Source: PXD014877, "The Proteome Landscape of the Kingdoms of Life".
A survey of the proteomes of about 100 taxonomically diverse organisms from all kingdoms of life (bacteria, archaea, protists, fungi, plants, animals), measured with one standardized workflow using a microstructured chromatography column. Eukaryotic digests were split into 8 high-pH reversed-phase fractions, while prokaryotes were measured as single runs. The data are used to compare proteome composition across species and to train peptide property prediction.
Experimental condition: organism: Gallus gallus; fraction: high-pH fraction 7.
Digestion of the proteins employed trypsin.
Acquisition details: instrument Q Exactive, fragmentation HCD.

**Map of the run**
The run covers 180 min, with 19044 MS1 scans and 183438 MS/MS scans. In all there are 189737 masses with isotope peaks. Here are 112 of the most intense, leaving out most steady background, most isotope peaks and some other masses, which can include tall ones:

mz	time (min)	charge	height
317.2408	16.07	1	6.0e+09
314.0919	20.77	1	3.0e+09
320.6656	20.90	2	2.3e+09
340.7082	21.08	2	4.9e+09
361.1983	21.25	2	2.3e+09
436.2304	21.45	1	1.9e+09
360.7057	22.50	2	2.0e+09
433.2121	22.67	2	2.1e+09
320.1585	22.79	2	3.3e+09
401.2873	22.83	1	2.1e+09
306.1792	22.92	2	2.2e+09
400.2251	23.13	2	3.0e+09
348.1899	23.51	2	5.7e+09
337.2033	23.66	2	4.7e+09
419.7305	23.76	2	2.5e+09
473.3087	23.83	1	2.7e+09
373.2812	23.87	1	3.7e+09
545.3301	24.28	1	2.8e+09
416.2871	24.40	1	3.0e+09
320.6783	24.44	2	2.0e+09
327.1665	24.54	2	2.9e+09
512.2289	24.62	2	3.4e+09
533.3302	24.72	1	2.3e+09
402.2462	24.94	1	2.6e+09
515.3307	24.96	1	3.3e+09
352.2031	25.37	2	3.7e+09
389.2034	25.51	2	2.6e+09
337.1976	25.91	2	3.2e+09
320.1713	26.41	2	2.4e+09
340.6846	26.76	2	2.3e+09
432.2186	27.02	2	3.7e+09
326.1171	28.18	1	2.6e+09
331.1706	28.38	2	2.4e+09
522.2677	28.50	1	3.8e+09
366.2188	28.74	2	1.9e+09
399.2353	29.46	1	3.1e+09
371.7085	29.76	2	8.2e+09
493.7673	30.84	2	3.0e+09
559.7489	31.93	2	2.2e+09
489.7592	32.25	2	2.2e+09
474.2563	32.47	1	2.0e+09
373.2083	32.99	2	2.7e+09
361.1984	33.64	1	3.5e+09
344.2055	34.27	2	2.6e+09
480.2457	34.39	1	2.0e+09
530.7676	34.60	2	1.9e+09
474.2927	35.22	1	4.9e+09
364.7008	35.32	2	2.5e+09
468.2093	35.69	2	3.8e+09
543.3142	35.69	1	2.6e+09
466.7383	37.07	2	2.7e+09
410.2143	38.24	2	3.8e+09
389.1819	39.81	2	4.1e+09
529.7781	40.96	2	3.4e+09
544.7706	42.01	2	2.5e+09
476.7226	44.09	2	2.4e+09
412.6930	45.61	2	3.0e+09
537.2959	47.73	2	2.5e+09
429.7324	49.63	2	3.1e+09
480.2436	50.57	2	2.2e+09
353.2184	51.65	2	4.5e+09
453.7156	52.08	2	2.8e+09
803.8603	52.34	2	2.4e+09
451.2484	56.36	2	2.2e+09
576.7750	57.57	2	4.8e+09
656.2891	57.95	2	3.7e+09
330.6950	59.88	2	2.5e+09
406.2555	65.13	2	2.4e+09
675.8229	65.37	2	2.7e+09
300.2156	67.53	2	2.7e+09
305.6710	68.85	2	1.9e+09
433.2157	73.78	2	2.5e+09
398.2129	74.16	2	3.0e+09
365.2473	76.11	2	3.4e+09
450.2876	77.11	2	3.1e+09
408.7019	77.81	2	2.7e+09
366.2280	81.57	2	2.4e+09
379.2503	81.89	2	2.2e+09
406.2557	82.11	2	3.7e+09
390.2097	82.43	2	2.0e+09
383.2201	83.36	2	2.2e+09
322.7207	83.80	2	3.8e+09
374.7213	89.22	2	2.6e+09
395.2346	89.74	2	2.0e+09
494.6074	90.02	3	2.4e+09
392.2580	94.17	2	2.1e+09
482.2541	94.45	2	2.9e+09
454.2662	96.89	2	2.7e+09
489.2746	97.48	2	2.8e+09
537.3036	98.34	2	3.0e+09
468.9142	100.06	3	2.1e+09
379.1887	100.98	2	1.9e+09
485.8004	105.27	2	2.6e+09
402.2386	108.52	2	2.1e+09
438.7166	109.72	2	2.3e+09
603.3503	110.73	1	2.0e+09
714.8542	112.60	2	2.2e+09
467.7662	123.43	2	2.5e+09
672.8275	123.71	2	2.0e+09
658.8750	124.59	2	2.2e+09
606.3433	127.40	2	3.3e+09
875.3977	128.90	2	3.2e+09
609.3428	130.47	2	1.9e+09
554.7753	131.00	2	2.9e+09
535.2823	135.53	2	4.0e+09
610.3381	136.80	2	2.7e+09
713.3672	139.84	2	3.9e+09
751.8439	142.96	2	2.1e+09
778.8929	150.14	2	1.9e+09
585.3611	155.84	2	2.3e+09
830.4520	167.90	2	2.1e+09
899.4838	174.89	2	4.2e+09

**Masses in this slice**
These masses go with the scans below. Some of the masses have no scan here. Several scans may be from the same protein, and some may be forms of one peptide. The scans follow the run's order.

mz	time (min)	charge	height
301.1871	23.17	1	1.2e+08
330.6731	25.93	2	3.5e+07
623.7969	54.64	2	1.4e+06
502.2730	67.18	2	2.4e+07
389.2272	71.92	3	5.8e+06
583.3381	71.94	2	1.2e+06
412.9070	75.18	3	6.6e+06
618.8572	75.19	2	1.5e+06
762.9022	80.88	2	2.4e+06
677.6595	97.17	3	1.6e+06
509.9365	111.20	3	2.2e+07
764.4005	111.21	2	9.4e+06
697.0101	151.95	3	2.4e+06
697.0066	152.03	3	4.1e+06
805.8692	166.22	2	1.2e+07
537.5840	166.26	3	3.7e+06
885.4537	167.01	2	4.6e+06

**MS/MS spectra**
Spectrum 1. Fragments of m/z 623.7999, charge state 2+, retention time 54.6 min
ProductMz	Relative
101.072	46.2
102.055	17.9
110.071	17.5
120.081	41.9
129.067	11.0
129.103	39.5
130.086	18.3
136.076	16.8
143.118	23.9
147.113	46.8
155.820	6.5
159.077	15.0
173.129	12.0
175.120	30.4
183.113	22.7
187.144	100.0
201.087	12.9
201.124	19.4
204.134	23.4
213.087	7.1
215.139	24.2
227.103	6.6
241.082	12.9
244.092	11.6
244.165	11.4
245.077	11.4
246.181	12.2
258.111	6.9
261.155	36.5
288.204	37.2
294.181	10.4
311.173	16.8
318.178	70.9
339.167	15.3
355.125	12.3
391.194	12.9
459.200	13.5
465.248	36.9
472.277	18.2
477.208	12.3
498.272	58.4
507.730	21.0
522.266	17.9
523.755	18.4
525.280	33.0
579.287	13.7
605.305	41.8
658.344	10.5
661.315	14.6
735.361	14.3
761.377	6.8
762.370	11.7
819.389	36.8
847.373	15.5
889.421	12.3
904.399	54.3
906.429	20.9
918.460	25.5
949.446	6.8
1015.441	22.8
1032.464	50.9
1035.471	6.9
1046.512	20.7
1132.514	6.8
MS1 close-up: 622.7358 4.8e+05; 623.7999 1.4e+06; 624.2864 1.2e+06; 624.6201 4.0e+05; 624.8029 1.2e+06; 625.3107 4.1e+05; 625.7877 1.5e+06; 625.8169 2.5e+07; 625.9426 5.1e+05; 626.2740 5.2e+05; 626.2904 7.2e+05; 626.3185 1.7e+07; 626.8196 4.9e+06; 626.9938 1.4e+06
Fragment ions: 101.072 (Imm-Q), 102.055 (Imm-E), 175.120 (y1), 187.144 (a2), 215.139 (b2), 288.204 (y2), 507.730 (y8-H2O^2), 661.315 (y5), 847.373 (y6), 904.399 (y7), 1015.441 (y8-NH3), 1032.464 (y8)
First choice: TIQGE[Carbamidomethyl]EEDLR
Confidence: moderate
Source protein: NSF attachment protein alpha (NAPA, A0A1D5NUZ0), if the peptide is right

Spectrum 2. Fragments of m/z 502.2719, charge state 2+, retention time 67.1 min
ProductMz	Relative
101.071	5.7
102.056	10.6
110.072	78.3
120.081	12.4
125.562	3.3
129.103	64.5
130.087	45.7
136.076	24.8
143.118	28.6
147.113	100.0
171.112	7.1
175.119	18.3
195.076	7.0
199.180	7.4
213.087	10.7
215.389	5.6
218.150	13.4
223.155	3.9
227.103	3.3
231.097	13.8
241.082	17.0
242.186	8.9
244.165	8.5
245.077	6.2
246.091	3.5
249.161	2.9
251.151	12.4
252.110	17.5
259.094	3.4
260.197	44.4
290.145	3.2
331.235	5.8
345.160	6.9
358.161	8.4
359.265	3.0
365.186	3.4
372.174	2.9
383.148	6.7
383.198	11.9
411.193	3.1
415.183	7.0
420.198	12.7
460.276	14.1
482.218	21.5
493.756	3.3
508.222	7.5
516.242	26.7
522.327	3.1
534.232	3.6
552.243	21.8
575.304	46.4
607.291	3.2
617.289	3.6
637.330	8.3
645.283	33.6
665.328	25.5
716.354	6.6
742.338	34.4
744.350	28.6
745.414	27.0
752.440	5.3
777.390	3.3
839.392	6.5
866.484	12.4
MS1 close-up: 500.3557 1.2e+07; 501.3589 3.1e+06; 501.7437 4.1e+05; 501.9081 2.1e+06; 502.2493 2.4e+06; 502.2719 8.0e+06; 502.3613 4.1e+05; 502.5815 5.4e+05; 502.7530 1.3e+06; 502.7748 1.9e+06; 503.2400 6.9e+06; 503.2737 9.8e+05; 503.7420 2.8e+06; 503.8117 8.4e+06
Fragment ions: 110.072 (Imm-H), 129.103 (y1-H2O), 130.087 (y1-NH3), 136.076 (Imm-Y), 147.113 (y1), 242.186 (y2-H2O), 246.091 (int NM), 252.110 (b2), 260.197 (y2), 345.160 (int NMV), 359.265 (y3), 383.148 (b3), 482.218 (b4), 493.756 (parent-NH3^2), 508.222 (int NMVY), 522.327 (y4), 617.289 (a5), 645.283 (b5), 716.354 (a6), 744.350 (b6), 752.440 (y6), 866.484 (y7)
First choice: HNMVYVIK
Confidence: very strong
Source protein: Interleukin-1 receptor-associated kinase-like 2 (RCJMB04_29d24, Q5F382)
Looks chimeric with: EEGIDELAK/2 at m/z 502.25, with 218.150 (y2), 259.094 (b2), 331.235 (y3), 460.276 (y4), 575.304 (y5), 745.414 (y7)

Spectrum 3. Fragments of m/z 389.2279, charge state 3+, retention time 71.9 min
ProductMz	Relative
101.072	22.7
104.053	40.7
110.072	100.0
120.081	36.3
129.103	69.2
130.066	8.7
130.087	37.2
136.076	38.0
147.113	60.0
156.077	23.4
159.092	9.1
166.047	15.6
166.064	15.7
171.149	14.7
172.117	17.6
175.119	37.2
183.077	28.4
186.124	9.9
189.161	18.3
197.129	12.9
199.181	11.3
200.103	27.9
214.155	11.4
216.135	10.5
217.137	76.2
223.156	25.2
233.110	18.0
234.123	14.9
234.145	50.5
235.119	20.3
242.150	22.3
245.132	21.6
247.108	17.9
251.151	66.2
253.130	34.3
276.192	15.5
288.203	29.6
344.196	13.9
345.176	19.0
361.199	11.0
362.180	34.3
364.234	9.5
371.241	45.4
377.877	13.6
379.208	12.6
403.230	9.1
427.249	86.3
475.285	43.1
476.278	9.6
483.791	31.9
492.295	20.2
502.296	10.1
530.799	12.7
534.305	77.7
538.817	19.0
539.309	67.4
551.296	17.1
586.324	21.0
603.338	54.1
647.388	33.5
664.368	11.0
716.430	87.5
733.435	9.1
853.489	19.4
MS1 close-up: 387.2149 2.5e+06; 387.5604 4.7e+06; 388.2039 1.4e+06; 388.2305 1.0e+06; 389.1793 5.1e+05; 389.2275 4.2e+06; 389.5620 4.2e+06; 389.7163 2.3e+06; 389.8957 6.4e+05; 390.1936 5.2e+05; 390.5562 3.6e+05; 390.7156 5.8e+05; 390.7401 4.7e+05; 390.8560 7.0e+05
Fragment ions: 101.072 (Imm-Q), 110.072 (Imm-H), 129.103 (y1-H2O), 130.087 (y1-NH3), 147.113 (y1), 183.077 (b2-NH3), 200.103 (b2), 214.155 (int QL-CO), 216.135 (y2-H2O), 223.156 (int LH-CO), 234.145 (y2), 242.150 (int QL), 251.151 (int LH), 344.196 (y3-H2O), 345.176 (y3-NH3), 364.234 (int LHL), 379.208 (int QLH), 427.249 (y7^2), 475.285 (y4), 483.791 (y8^2), 492.295 (int QLHL), 538.817 (y9-H2O^2), 539.309 (y9-NH3^2), 586.324 (y5-NH3), 716.430 (y6), 853.489 (y7)
First choice: AQLHLQLQSK
Confidence: very strong
Source protein: NSF attachment protein alpha (NAPA, A0A1D5NUZ0)

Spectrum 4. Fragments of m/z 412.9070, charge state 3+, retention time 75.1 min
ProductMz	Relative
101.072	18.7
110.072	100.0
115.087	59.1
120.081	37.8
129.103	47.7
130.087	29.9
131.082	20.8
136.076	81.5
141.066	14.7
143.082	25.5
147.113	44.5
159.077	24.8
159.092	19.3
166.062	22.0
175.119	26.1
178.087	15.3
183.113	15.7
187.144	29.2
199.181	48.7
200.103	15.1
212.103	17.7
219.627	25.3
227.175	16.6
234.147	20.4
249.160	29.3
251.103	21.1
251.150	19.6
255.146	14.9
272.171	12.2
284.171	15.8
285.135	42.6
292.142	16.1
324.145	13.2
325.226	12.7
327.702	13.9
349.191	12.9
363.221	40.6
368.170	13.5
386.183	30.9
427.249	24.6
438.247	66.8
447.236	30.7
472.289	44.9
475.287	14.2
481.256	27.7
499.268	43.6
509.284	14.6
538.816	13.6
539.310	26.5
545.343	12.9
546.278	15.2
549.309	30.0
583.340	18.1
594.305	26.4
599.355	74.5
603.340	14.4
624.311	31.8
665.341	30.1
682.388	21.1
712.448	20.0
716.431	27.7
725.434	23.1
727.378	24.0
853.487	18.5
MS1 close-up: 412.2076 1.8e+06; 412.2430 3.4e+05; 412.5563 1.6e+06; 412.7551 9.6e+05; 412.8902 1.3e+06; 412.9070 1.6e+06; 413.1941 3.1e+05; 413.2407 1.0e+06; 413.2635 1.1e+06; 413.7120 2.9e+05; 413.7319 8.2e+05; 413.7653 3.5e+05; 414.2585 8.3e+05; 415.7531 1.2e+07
Against scan 3, the neutral mass is about 71.04 Da heavier. The peaks in common include that scan's y1, y2, y4, y6, y7 and y7^2.
Fragment ions: 101.072 (Imm-Q), 110.072 (Imm-H), 115.087 (a2), 129.103 (y1-H2O), 130.087 (y1-NH3), 143.082 (b2), 147.113 (y1), 234.147 (y2), 427.249 (y7^2), 475.287 (y4), 538.816 (y9-H2O^2), 539.310 (y9-NH3^2), 583.340 (y10^2), 716.431 (y6), 853.487 (y7)
First choice: AAQLHLQLQSK
Confidence: very strong
Source protein: NSF attachment protein alpha (NAPA, A0A1D5NUZ0)

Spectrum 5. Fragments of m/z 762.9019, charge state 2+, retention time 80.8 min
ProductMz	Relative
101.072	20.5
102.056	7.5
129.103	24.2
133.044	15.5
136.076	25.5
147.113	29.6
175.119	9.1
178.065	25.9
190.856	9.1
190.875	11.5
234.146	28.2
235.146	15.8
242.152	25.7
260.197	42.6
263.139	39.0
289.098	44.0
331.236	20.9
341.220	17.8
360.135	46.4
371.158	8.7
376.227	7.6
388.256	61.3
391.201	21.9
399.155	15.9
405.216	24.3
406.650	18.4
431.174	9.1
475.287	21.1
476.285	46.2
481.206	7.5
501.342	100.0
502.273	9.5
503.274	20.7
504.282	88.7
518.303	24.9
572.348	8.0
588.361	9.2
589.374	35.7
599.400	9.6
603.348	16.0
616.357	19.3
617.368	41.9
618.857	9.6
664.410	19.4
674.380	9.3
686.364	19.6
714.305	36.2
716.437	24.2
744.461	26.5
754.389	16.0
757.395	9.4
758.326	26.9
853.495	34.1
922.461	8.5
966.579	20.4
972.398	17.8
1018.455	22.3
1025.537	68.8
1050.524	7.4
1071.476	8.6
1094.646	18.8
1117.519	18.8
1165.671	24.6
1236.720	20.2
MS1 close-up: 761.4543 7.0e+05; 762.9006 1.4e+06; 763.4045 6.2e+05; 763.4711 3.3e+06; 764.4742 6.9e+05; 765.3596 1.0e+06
Relative to scan 4, the neutral mass is about 288.09 Da heavier. The peaks in common include scan 4's y1, y2, y4, y6 and y7. Shifted by that mass: scan 4's b2 to 431.174 (b4 here).
Fragment ions: 101.072 (Imm-Q), 129.103 (y1-H2O), 133.044 (a1), 147.113 (y1), 234.146 (y2), 289.098 (b2), 360.135 (b3), 431.174 (b4), 475.287 (y4), 603.348 (y5), 618.857 (y11^2), 674.380 (y12-NH3^2), 716.437 (y6), 754.389 (parent-NH3^2), 853.495 (y7), 922.461 (b8), 966.579 (y8), 1050.524 (b9), 1094.646 (y9), 1165.671 (y10), 1236.720 (y11)
First choice: C[Carbamidomethyl]QAAQLHLQLQSK
Confidence: very strong
Source protein: NSF attachment protein alpha (NAPA, A0A1D5NUZ0)

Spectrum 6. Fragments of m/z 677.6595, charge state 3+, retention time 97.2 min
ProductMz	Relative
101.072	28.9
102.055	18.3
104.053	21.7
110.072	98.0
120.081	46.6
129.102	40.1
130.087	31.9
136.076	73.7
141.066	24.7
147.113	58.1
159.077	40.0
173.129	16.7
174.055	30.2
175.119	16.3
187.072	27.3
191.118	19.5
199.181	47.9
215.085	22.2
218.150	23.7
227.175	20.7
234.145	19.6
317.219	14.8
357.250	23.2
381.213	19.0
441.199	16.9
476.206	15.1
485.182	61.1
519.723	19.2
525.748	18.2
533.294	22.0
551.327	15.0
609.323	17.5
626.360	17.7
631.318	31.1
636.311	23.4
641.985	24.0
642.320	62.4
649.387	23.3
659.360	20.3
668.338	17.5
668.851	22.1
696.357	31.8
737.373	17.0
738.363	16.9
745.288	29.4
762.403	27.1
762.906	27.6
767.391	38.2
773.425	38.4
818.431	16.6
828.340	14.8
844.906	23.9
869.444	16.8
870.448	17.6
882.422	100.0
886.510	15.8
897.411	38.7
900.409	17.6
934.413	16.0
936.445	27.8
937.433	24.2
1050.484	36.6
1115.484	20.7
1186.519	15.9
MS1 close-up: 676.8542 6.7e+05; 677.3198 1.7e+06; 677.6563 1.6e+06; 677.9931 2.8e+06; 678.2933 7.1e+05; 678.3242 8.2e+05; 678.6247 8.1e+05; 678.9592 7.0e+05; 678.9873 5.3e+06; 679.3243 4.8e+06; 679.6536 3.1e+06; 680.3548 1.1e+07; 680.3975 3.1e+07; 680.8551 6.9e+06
Fragment ions: 101.072 (Imm-Q), 102.055 (Imm-E), 110.072 (Imm-H), 129.102 (y1-H2O), 130.087 (y1-NH3), 136.076 (Imm-Y), 147.113 (y1), 199.181 (a2), 227.175 (b2), 317.219 (y3), 525.748 (b9^2), 533.294 (y5), 696.357 (y6), 767.391 (y7), 882.422 (y8), 936.445 (b8), 1050.484 (b9)
First choice: LLDAHEEQNVDAYTDAVK
Confidence: very strong
Source protein: NSF attachment protein alpha (NAPA, A0A1D5NUZ0)

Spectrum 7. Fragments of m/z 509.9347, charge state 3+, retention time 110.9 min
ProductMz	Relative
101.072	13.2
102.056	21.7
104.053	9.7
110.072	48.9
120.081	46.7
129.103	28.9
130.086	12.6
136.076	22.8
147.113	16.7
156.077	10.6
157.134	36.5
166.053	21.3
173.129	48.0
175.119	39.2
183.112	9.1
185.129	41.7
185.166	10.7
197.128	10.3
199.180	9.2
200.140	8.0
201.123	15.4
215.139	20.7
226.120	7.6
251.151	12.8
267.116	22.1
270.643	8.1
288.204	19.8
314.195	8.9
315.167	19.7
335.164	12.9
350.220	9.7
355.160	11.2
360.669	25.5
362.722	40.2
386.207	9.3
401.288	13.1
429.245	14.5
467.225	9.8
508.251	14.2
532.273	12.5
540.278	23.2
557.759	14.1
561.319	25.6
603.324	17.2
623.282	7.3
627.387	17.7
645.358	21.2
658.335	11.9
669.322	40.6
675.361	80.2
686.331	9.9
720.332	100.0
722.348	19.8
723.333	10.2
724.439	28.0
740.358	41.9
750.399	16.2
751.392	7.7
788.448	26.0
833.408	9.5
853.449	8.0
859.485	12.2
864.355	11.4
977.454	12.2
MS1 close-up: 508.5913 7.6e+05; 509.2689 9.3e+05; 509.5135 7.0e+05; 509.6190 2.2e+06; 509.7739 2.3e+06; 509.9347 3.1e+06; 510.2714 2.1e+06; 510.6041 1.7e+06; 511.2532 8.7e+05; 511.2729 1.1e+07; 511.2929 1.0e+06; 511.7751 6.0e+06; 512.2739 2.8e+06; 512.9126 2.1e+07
Fragment ions: 101.072 (Imm-Q), 102.056 (Imm-E), 175.119 (y1), 183.112 (b2-NH3), 200.140 (b2), 270.643 (b5^2), 288.204 (y2), 315.167 (b3), 335.164 (b6^2), 355.160 (int PQE), 401.288 (y3), 540.278 (b5), 561.319 (y4), 658.335 (y5-NH3), 669.322 (b6), 675.361 (y5), 722.348 (b7-H2O), 723.333 (b7-NH3), 740.358 (b7), 788.448 (y6), 853.449 (b8), 859.485 (y7)
First choice: KADPQEAINC[Carbamidomethyl]LIR
Confidence: very strong
Source protein: NSF attachment protein alpha (NAPA, A0A1D5NUZ0)

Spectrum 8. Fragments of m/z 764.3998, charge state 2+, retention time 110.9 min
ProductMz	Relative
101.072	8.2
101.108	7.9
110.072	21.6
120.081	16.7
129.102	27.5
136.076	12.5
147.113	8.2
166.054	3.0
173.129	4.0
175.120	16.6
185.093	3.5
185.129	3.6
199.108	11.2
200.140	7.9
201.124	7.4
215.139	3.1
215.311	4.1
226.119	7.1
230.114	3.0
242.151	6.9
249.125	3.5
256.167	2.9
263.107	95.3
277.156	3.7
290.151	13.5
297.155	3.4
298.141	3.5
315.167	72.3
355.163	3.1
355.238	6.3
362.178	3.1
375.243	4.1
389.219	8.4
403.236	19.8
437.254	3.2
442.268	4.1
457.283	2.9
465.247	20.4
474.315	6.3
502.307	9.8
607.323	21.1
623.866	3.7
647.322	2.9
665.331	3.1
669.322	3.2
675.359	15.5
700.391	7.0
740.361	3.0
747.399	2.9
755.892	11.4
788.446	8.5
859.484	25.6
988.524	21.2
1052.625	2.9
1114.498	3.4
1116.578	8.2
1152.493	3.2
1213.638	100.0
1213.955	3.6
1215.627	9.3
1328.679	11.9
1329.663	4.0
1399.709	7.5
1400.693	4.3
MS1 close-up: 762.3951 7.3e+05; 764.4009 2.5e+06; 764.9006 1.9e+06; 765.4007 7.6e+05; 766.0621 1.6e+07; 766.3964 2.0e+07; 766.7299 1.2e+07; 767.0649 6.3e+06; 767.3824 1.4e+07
Same neutral mass as scan 7, in a different charge state and at about the same time. Recurring here: scan 7's b2, b3, b6, b7, y1, y5, y6 and y7.
Fragment ions: 101.072 (Imm-Q), 101.108 (a1), 175.120 (y1), 185.129 (int AI), 200.140 (b2), 226.119 (int PQ), 297.155 (b3-H2O), 298.141 (b3-NH3), 315.167 (b3), 355.163 (int PQE), 607.323 (y10^2), 669.322 (b6), 675.359 (y5), 740.361 (b7), 755.892 (parent-NH3^2), 788.446 (y6), 859.484 (y7), 988.524 (y8), 1116.578 (y9), 1213.638 (y10), 1328.679 (y11), 1399.709 (y12)
First choice: KADPQEAINC[Carbamidomethyl]LIR
Confidence: very strong
Source protein: NSF attachment protein alpha (NAPA, A0A1D5NUZ0)

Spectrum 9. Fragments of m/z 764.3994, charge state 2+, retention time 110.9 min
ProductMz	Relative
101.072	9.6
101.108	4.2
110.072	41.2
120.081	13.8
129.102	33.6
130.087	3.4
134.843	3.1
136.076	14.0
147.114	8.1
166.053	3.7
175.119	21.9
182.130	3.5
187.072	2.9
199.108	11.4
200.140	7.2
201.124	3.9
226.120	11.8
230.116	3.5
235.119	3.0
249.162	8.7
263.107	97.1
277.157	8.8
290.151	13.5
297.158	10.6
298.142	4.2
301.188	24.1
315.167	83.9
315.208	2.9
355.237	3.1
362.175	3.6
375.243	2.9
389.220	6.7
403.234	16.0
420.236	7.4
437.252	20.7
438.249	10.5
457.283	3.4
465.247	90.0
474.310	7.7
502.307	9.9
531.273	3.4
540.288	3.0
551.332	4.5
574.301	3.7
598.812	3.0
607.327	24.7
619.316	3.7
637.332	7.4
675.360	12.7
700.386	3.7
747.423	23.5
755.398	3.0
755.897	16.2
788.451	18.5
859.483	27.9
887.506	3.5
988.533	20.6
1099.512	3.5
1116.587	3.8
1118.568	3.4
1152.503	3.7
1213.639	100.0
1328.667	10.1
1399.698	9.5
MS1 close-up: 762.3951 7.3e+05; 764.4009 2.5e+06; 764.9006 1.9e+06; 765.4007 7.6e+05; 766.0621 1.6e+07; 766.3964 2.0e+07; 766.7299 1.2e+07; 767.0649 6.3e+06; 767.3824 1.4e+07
Same precursor as scan 8 and at about the same time. Recurring here: that scan's y6, y7, y8, y9, y10, y10^2, y11 and y12.
Fragment ions: 101.072 (Imm-Q), 101.108 (a1), 175.119 (y1), 182.130 (b2-H2O), 187.072 (int AD), 200.140 (b2), 226.120 (int PQ), 297.158 (b3-H2O), 298.142 (b3-NH3), 315.167 (b3), 362.175 (b7-NH3^2), 540.288 (b5), 598.812 (y10-NH3^2), 607.327 (y10^2), 675.360 (y5), 755.398 (parent-H2O^2), 755.897 (parent-NH3^2), 788.451 (y6), 859.483 (y7), 988.533 (y8), 1116.587 (y9), 1213.639 (y10), 1328.667 (y11), 1399.698 (y12)
First choice: KADPQEAINC[Carbamidomethyl]LIR
Confidence: very strong
Source protein: NSF attachment protein alpha (NAPA, A0A1D5NUZ0)

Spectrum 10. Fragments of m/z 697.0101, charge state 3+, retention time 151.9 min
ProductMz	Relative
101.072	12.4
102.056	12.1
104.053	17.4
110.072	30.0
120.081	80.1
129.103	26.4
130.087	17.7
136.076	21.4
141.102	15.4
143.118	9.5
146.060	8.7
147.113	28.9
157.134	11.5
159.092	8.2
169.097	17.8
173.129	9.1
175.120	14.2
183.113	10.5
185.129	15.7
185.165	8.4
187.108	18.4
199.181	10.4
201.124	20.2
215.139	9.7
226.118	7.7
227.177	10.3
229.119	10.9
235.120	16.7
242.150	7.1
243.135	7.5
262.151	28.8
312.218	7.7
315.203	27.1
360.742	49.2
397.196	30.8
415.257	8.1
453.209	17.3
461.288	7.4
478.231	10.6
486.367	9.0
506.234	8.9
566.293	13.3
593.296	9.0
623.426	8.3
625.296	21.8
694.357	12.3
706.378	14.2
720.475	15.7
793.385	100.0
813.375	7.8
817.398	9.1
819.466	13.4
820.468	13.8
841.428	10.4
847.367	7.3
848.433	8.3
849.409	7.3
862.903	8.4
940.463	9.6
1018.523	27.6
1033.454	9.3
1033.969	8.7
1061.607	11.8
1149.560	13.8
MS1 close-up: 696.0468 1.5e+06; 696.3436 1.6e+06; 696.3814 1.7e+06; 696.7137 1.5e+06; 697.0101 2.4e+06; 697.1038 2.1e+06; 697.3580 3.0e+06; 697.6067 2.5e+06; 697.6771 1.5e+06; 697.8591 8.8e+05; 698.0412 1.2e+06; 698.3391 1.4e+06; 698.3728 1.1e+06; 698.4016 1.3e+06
Fragment ions: 101.072 (Imm-Q), 102.056 (Imm-E), 104.053 (Imm-M), 120.081 (Imm-F), 136.076 (Imm-Y), 157.134 (a2), 175.120 (y1), 185.129 (b2), 262.151 (y2), 397.196 (y7^2), 478.231 (y4), 625.296 (y5), 793.385 (y7), 940.463 (y8), 1018.523 (b8), 1149.560 (b9)
First choice: LAVQK[Carbamidomethyl]YEEMFPAFTDSR
Confidence: weak
Alternatives: LAVQKYEE[Carbamidomethyl]MFPAFTDSR (very weak); LAVQKYE[Carbamidomethyl]EMFPAFTDSR (very weak)
The site of the modification is ambiguous.
Source protein: NSF attachment protein alpha (NAPA, A0A1D5NUZ0), if the peptide is right

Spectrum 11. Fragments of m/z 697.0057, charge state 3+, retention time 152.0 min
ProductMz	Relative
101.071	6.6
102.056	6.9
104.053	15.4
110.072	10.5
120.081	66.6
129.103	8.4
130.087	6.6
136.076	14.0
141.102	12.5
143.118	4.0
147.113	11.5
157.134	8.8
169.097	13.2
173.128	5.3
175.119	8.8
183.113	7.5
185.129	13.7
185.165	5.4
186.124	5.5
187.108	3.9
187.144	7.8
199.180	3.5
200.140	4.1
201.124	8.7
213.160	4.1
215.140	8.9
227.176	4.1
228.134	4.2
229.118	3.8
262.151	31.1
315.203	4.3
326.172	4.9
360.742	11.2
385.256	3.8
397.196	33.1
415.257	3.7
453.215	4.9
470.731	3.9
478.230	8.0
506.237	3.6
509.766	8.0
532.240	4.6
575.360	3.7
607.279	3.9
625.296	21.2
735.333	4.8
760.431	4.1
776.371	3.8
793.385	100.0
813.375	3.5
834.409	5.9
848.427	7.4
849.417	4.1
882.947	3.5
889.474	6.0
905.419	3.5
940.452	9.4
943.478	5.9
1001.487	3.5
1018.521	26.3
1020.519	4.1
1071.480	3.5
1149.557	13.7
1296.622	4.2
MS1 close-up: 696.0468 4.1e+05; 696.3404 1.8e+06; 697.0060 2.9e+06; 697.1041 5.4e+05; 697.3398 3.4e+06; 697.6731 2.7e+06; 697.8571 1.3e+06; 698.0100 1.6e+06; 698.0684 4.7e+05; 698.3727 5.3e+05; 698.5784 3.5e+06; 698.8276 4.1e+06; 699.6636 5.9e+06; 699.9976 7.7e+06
Fragment ions: 101.071 (Imm-Q), 102.056 (Imm-E), 104.053 (Imm-M), 120.081 (Imm-F), 136.076 (Imm-Y), 141.102 (int PA-CO), 157.134 (a2), 169.097 (int PA), 175.119 (y1), 185.129 (b2), 200.140 (int VQ-CO), 228.134 (int VQ), 262.151 (y2), 397.196 (y7^2), 470.731 (y8^2), 478.230 (y4), 509.766 (b8^2), 532.240 (int PAFTD), 607.279 (y5-H2O), 625.296 (y5), 760.431 (b6), 793.385 (y7), 889.474 (b7), 940.452 (y8), 1001.487 (b8-NH3), 1018.521 (b8), 1149.557 (b9), 1296.622 (b10)
First choice: LAVQK[Carbamidomethyl]YEEMFPAFTDSR
Confidence: moderate
Source protein: NSF attachment protein alpha (NAPA, A0A1D5NUZ0), if the peptide is right

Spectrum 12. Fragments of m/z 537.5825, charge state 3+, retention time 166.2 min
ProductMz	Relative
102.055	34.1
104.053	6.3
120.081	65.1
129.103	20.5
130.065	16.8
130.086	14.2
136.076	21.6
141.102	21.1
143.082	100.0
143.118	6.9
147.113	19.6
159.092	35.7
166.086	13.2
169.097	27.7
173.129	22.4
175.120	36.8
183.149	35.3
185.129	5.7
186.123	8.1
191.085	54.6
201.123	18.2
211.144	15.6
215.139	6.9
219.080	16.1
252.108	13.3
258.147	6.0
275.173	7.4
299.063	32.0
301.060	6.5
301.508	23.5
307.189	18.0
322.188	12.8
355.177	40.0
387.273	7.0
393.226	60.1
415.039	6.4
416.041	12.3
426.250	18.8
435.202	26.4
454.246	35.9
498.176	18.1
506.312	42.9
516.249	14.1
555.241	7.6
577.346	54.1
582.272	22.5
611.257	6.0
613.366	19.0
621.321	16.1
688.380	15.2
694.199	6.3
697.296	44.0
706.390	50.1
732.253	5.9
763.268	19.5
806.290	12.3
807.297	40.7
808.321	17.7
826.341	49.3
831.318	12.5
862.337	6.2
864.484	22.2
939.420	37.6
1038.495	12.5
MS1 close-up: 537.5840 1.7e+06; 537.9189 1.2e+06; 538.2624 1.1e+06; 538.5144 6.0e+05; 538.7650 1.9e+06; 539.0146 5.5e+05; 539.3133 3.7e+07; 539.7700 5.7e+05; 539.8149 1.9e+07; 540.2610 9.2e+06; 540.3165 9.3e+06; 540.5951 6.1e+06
Fragment ions: 102.055 (Imm-E), 104.053 (Imm-M), 120.081 (Imm-F), 129.103 (y1-H2O), 130.086 (y1-NH3), 147.113 (y1), 159.092 (Imm-W), 191.085 (a2), 219.080 (b2), 258.147 (y2-NH3), 275.173 (y2), 355.177 (int PAW), 435.202 (y3), 454.246 (int PAWV), 555.241 (b5-H2O), 582.272 (y4), 697.296 (y5), 808.321 (y6-H2O), 826.341 (y6), 939.420 (y7), 1038.495 (y8)
First choice: SMPAWVLEDFC[Carbamidomethyl]QK
Confidence: very strong
Source protein: Interleukin-1 receptor-associated kinase-like 2 (RCJMB04_29d24, Q5F382)

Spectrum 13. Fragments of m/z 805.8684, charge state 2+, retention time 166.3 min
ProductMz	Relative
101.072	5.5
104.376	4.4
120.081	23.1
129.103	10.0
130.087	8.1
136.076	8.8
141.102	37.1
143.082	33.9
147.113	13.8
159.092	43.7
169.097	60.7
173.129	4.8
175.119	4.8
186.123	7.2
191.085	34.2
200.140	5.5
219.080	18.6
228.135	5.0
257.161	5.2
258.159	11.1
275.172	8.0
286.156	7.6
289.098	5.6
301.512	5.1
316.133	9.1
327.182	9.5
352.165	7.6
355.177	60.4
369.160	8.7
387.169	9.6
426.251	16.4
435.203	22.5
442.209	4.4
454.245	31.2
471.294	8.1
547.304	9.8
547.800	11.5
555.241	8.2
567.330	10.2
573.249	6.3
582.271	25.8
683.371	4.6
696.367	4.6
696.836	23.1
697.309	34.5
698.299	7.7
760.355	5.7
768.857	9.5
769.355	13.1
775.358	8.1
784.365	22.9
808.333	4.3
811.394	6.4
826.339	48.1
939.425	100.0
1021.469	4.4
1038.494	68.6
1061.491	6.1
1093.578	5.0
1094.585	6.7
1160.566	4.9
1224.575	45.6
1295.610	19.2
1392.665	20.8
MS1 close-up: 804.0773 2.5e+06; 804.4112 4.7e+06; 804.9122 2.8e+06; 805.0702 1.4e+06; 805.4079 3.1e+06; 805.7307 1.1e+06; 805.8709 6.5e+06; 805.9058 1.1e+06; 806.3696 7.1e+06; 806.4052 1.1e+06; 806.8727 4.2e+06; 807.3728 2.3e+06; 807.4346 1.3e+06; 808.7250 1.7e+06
The same neutral mass as scan 12, in a different charge state and at about the same time. Shared peaks include that scan's b2, y1, y2, y3, y4, y6, y7 and y8.
Fragment ions: 101.072 (Imm-Q), 120.081 (Imm-F), 129.103 (y1-H2O), 130.087 (y1-NH3), 141.102 (int PA-CO), 147.113 (y1), 159.092 (Imm-W), 169.097 (int PA), 191.085 (a2), 219.080 (b2), 257.161 (y2-H2O), 258.159 (int WV-CO), 275.172 (y2), 286.156 (int WV), 289.098 (int C[Carbamidomethyl]Q), 316.133 (b3), 355.177 (int PAW), 369.160 (b4-H2O), 387.169 (b4), 435.203 (y3), 454.245 (int PAWV), 555.241 (b5-H2O), 567.330 (int PAWVL), 573.249 (b5), 582.271 (y4), 696.836 (y11^2), 808.333 (y6-H2O), 826.339 (y6), 939.425 (y7), 1021.469 (y8-NH3), 1038.494 (y8), 1224.575 (y9), 1295.610 (y10), 1392.665 (y11)
First choice: SMPAWVLEDFC[Carbamidomethyl]QK
Confidence: very strong
Source protein: Interleukin-1 receptor-associated kinase-like 2 (RCJMB04_29d24, Q5F382)

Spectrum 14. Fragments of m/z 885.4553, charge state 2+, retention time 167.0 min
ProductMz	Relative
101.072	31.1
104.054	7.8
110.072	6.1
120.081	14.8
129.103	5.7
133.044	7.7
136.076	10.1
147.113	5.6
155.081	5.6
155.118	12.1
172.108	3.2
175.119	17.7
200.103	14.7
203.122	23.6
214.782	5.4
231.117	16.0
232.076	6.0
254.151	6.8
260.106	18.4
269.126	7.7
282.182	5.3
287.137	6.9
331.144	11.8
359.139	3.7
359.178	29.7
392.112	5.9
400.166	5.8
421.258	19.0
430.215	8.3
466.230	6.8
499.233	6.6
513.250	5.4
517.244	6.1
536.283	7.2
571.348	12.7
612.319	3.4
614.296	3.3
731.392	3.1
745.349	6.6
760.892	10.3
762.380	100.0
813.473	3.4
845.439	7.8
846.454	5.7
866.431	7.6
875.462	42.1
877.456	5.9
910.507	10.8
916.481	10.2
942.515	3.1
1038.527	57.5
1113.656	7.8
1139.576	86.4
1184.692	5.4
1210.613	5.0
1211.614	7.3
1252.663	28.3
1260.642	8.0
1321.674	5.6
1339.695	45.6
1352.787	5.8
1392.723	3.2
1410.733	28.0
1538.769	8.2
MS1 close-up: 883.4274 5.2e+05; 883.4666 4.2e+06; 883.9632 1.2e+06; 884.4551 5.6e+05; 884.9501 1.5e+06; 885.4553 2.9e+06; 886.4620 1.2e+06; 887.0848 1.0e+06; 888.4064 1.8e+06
Fragment ions: 101.072 (Imm-Q), 104.054 (Imm-M), 120.081 (Imm-F), 136.076 (Imm-Y), 172.108 (int QA-CO), 175.119 (y1), 200.103 (int QA), 203.122 (a2), 231.117 (b2), 260.106 (int MQ), 269.126 (int QAS-H2O), 287.137 (int QAS), 331.144 (int MQA), 359.178 (b3), 421.258 (y3), 430.215 (b4), 499.233 (b5-H2O), 517.244 (b5), 536.283 (y4), 612.319 (b6-H2O), 745.349 (y6-NH3), 760.892 (y13-H2O^2), 762.380 (y6), 875.462 (y7), 1038.527 (y8), 1139.576 (y9), 1252.663 (y10), 1321.674 (y11-H2O), 1339.695 (y11), 1392.723 (y12-H2O), 1410.733 (y12)
First choice: VMQASLTYLPEDFVR at M+1
Confidence: very strong
Source protein: Interleukin-1 receptor-associated kinase-like 2 (RCJMB04_29d24, Q5F382)

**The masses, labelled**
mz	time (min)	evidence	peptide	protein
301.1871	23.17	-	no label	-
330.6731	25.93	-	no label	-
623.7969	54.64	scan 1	TIQGE[Carbamidomethyl]EEDLR (uncertain)	NAPA, if the peptide is right
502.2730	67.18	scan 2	HNMVYVIK	Interleukin-1 receptor-associated kinase-like 2 (Q5F382)
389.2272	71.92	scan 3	AQLHLQLQSK	NAPA
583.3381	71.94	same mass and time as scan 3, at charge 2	AQLHLQLQSK	NAPA
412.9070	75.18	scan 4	AAQLHLQLQSK	NAPA
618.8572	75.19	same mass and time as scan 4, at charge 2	AAQLHLQLQSK	NAPA
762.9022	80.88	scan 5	C[Carbamidomethyl]QAAQLHLQLQSK	NAPA
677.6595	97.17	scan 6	LLDAHEEQNVDAYTDAVK	NAPA
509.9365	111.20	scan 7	KADPQEAINC[Carbamidomethyl]LIR	NAPA
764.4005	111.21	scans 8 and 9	KADPQEAINC[Carbamidomethyl]LIR	NAPA
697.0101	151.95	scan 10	LAVQK[Carbamidomethyl]YEEMFPAFTDSR (uncertain)	NAPA, if the peptide is right
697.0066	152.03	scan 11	LAVQK[Carbamidomethyl]YEEMFPAFTDSR (uncertain)	NAPA, if the peptide is right
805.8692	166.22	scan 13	SMPAWVLEDFC[Carbamidomethyl]QK	Interleukin-1 receptor-associated kinase-like 2 (Q5F382)
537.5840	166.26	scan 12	SMPAWVLEDFC[Carbamidomethyl]QK	Interleukin-1 receptor-associated kinase-like 2 (Q5F382)
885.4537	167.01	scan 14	VMQASLTYLPEDFVR at M+1	Interleukin-1 receptor-associated kinase-like 2 (Q5F382)

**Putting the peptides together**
- Scans 2, 12, 13 and 14: 3 peptides of Interleukin-1 receptor-associated kinase-like 2 (RCJMB04_29d24, Q5F382). These scans cover residues 21-33, 253-260 and 397-411 of its 691 residues.
- Scans 3, 4, 5, 6, 7, 8 and 9: 5 peptides of NSF attachment protein alpha (NAPA, A0A1D5NUZ0). These scans cover residues 84-96, 112-124 and 265-282 of its 313 residues. Scans 1, 10 and 11 may belong here too.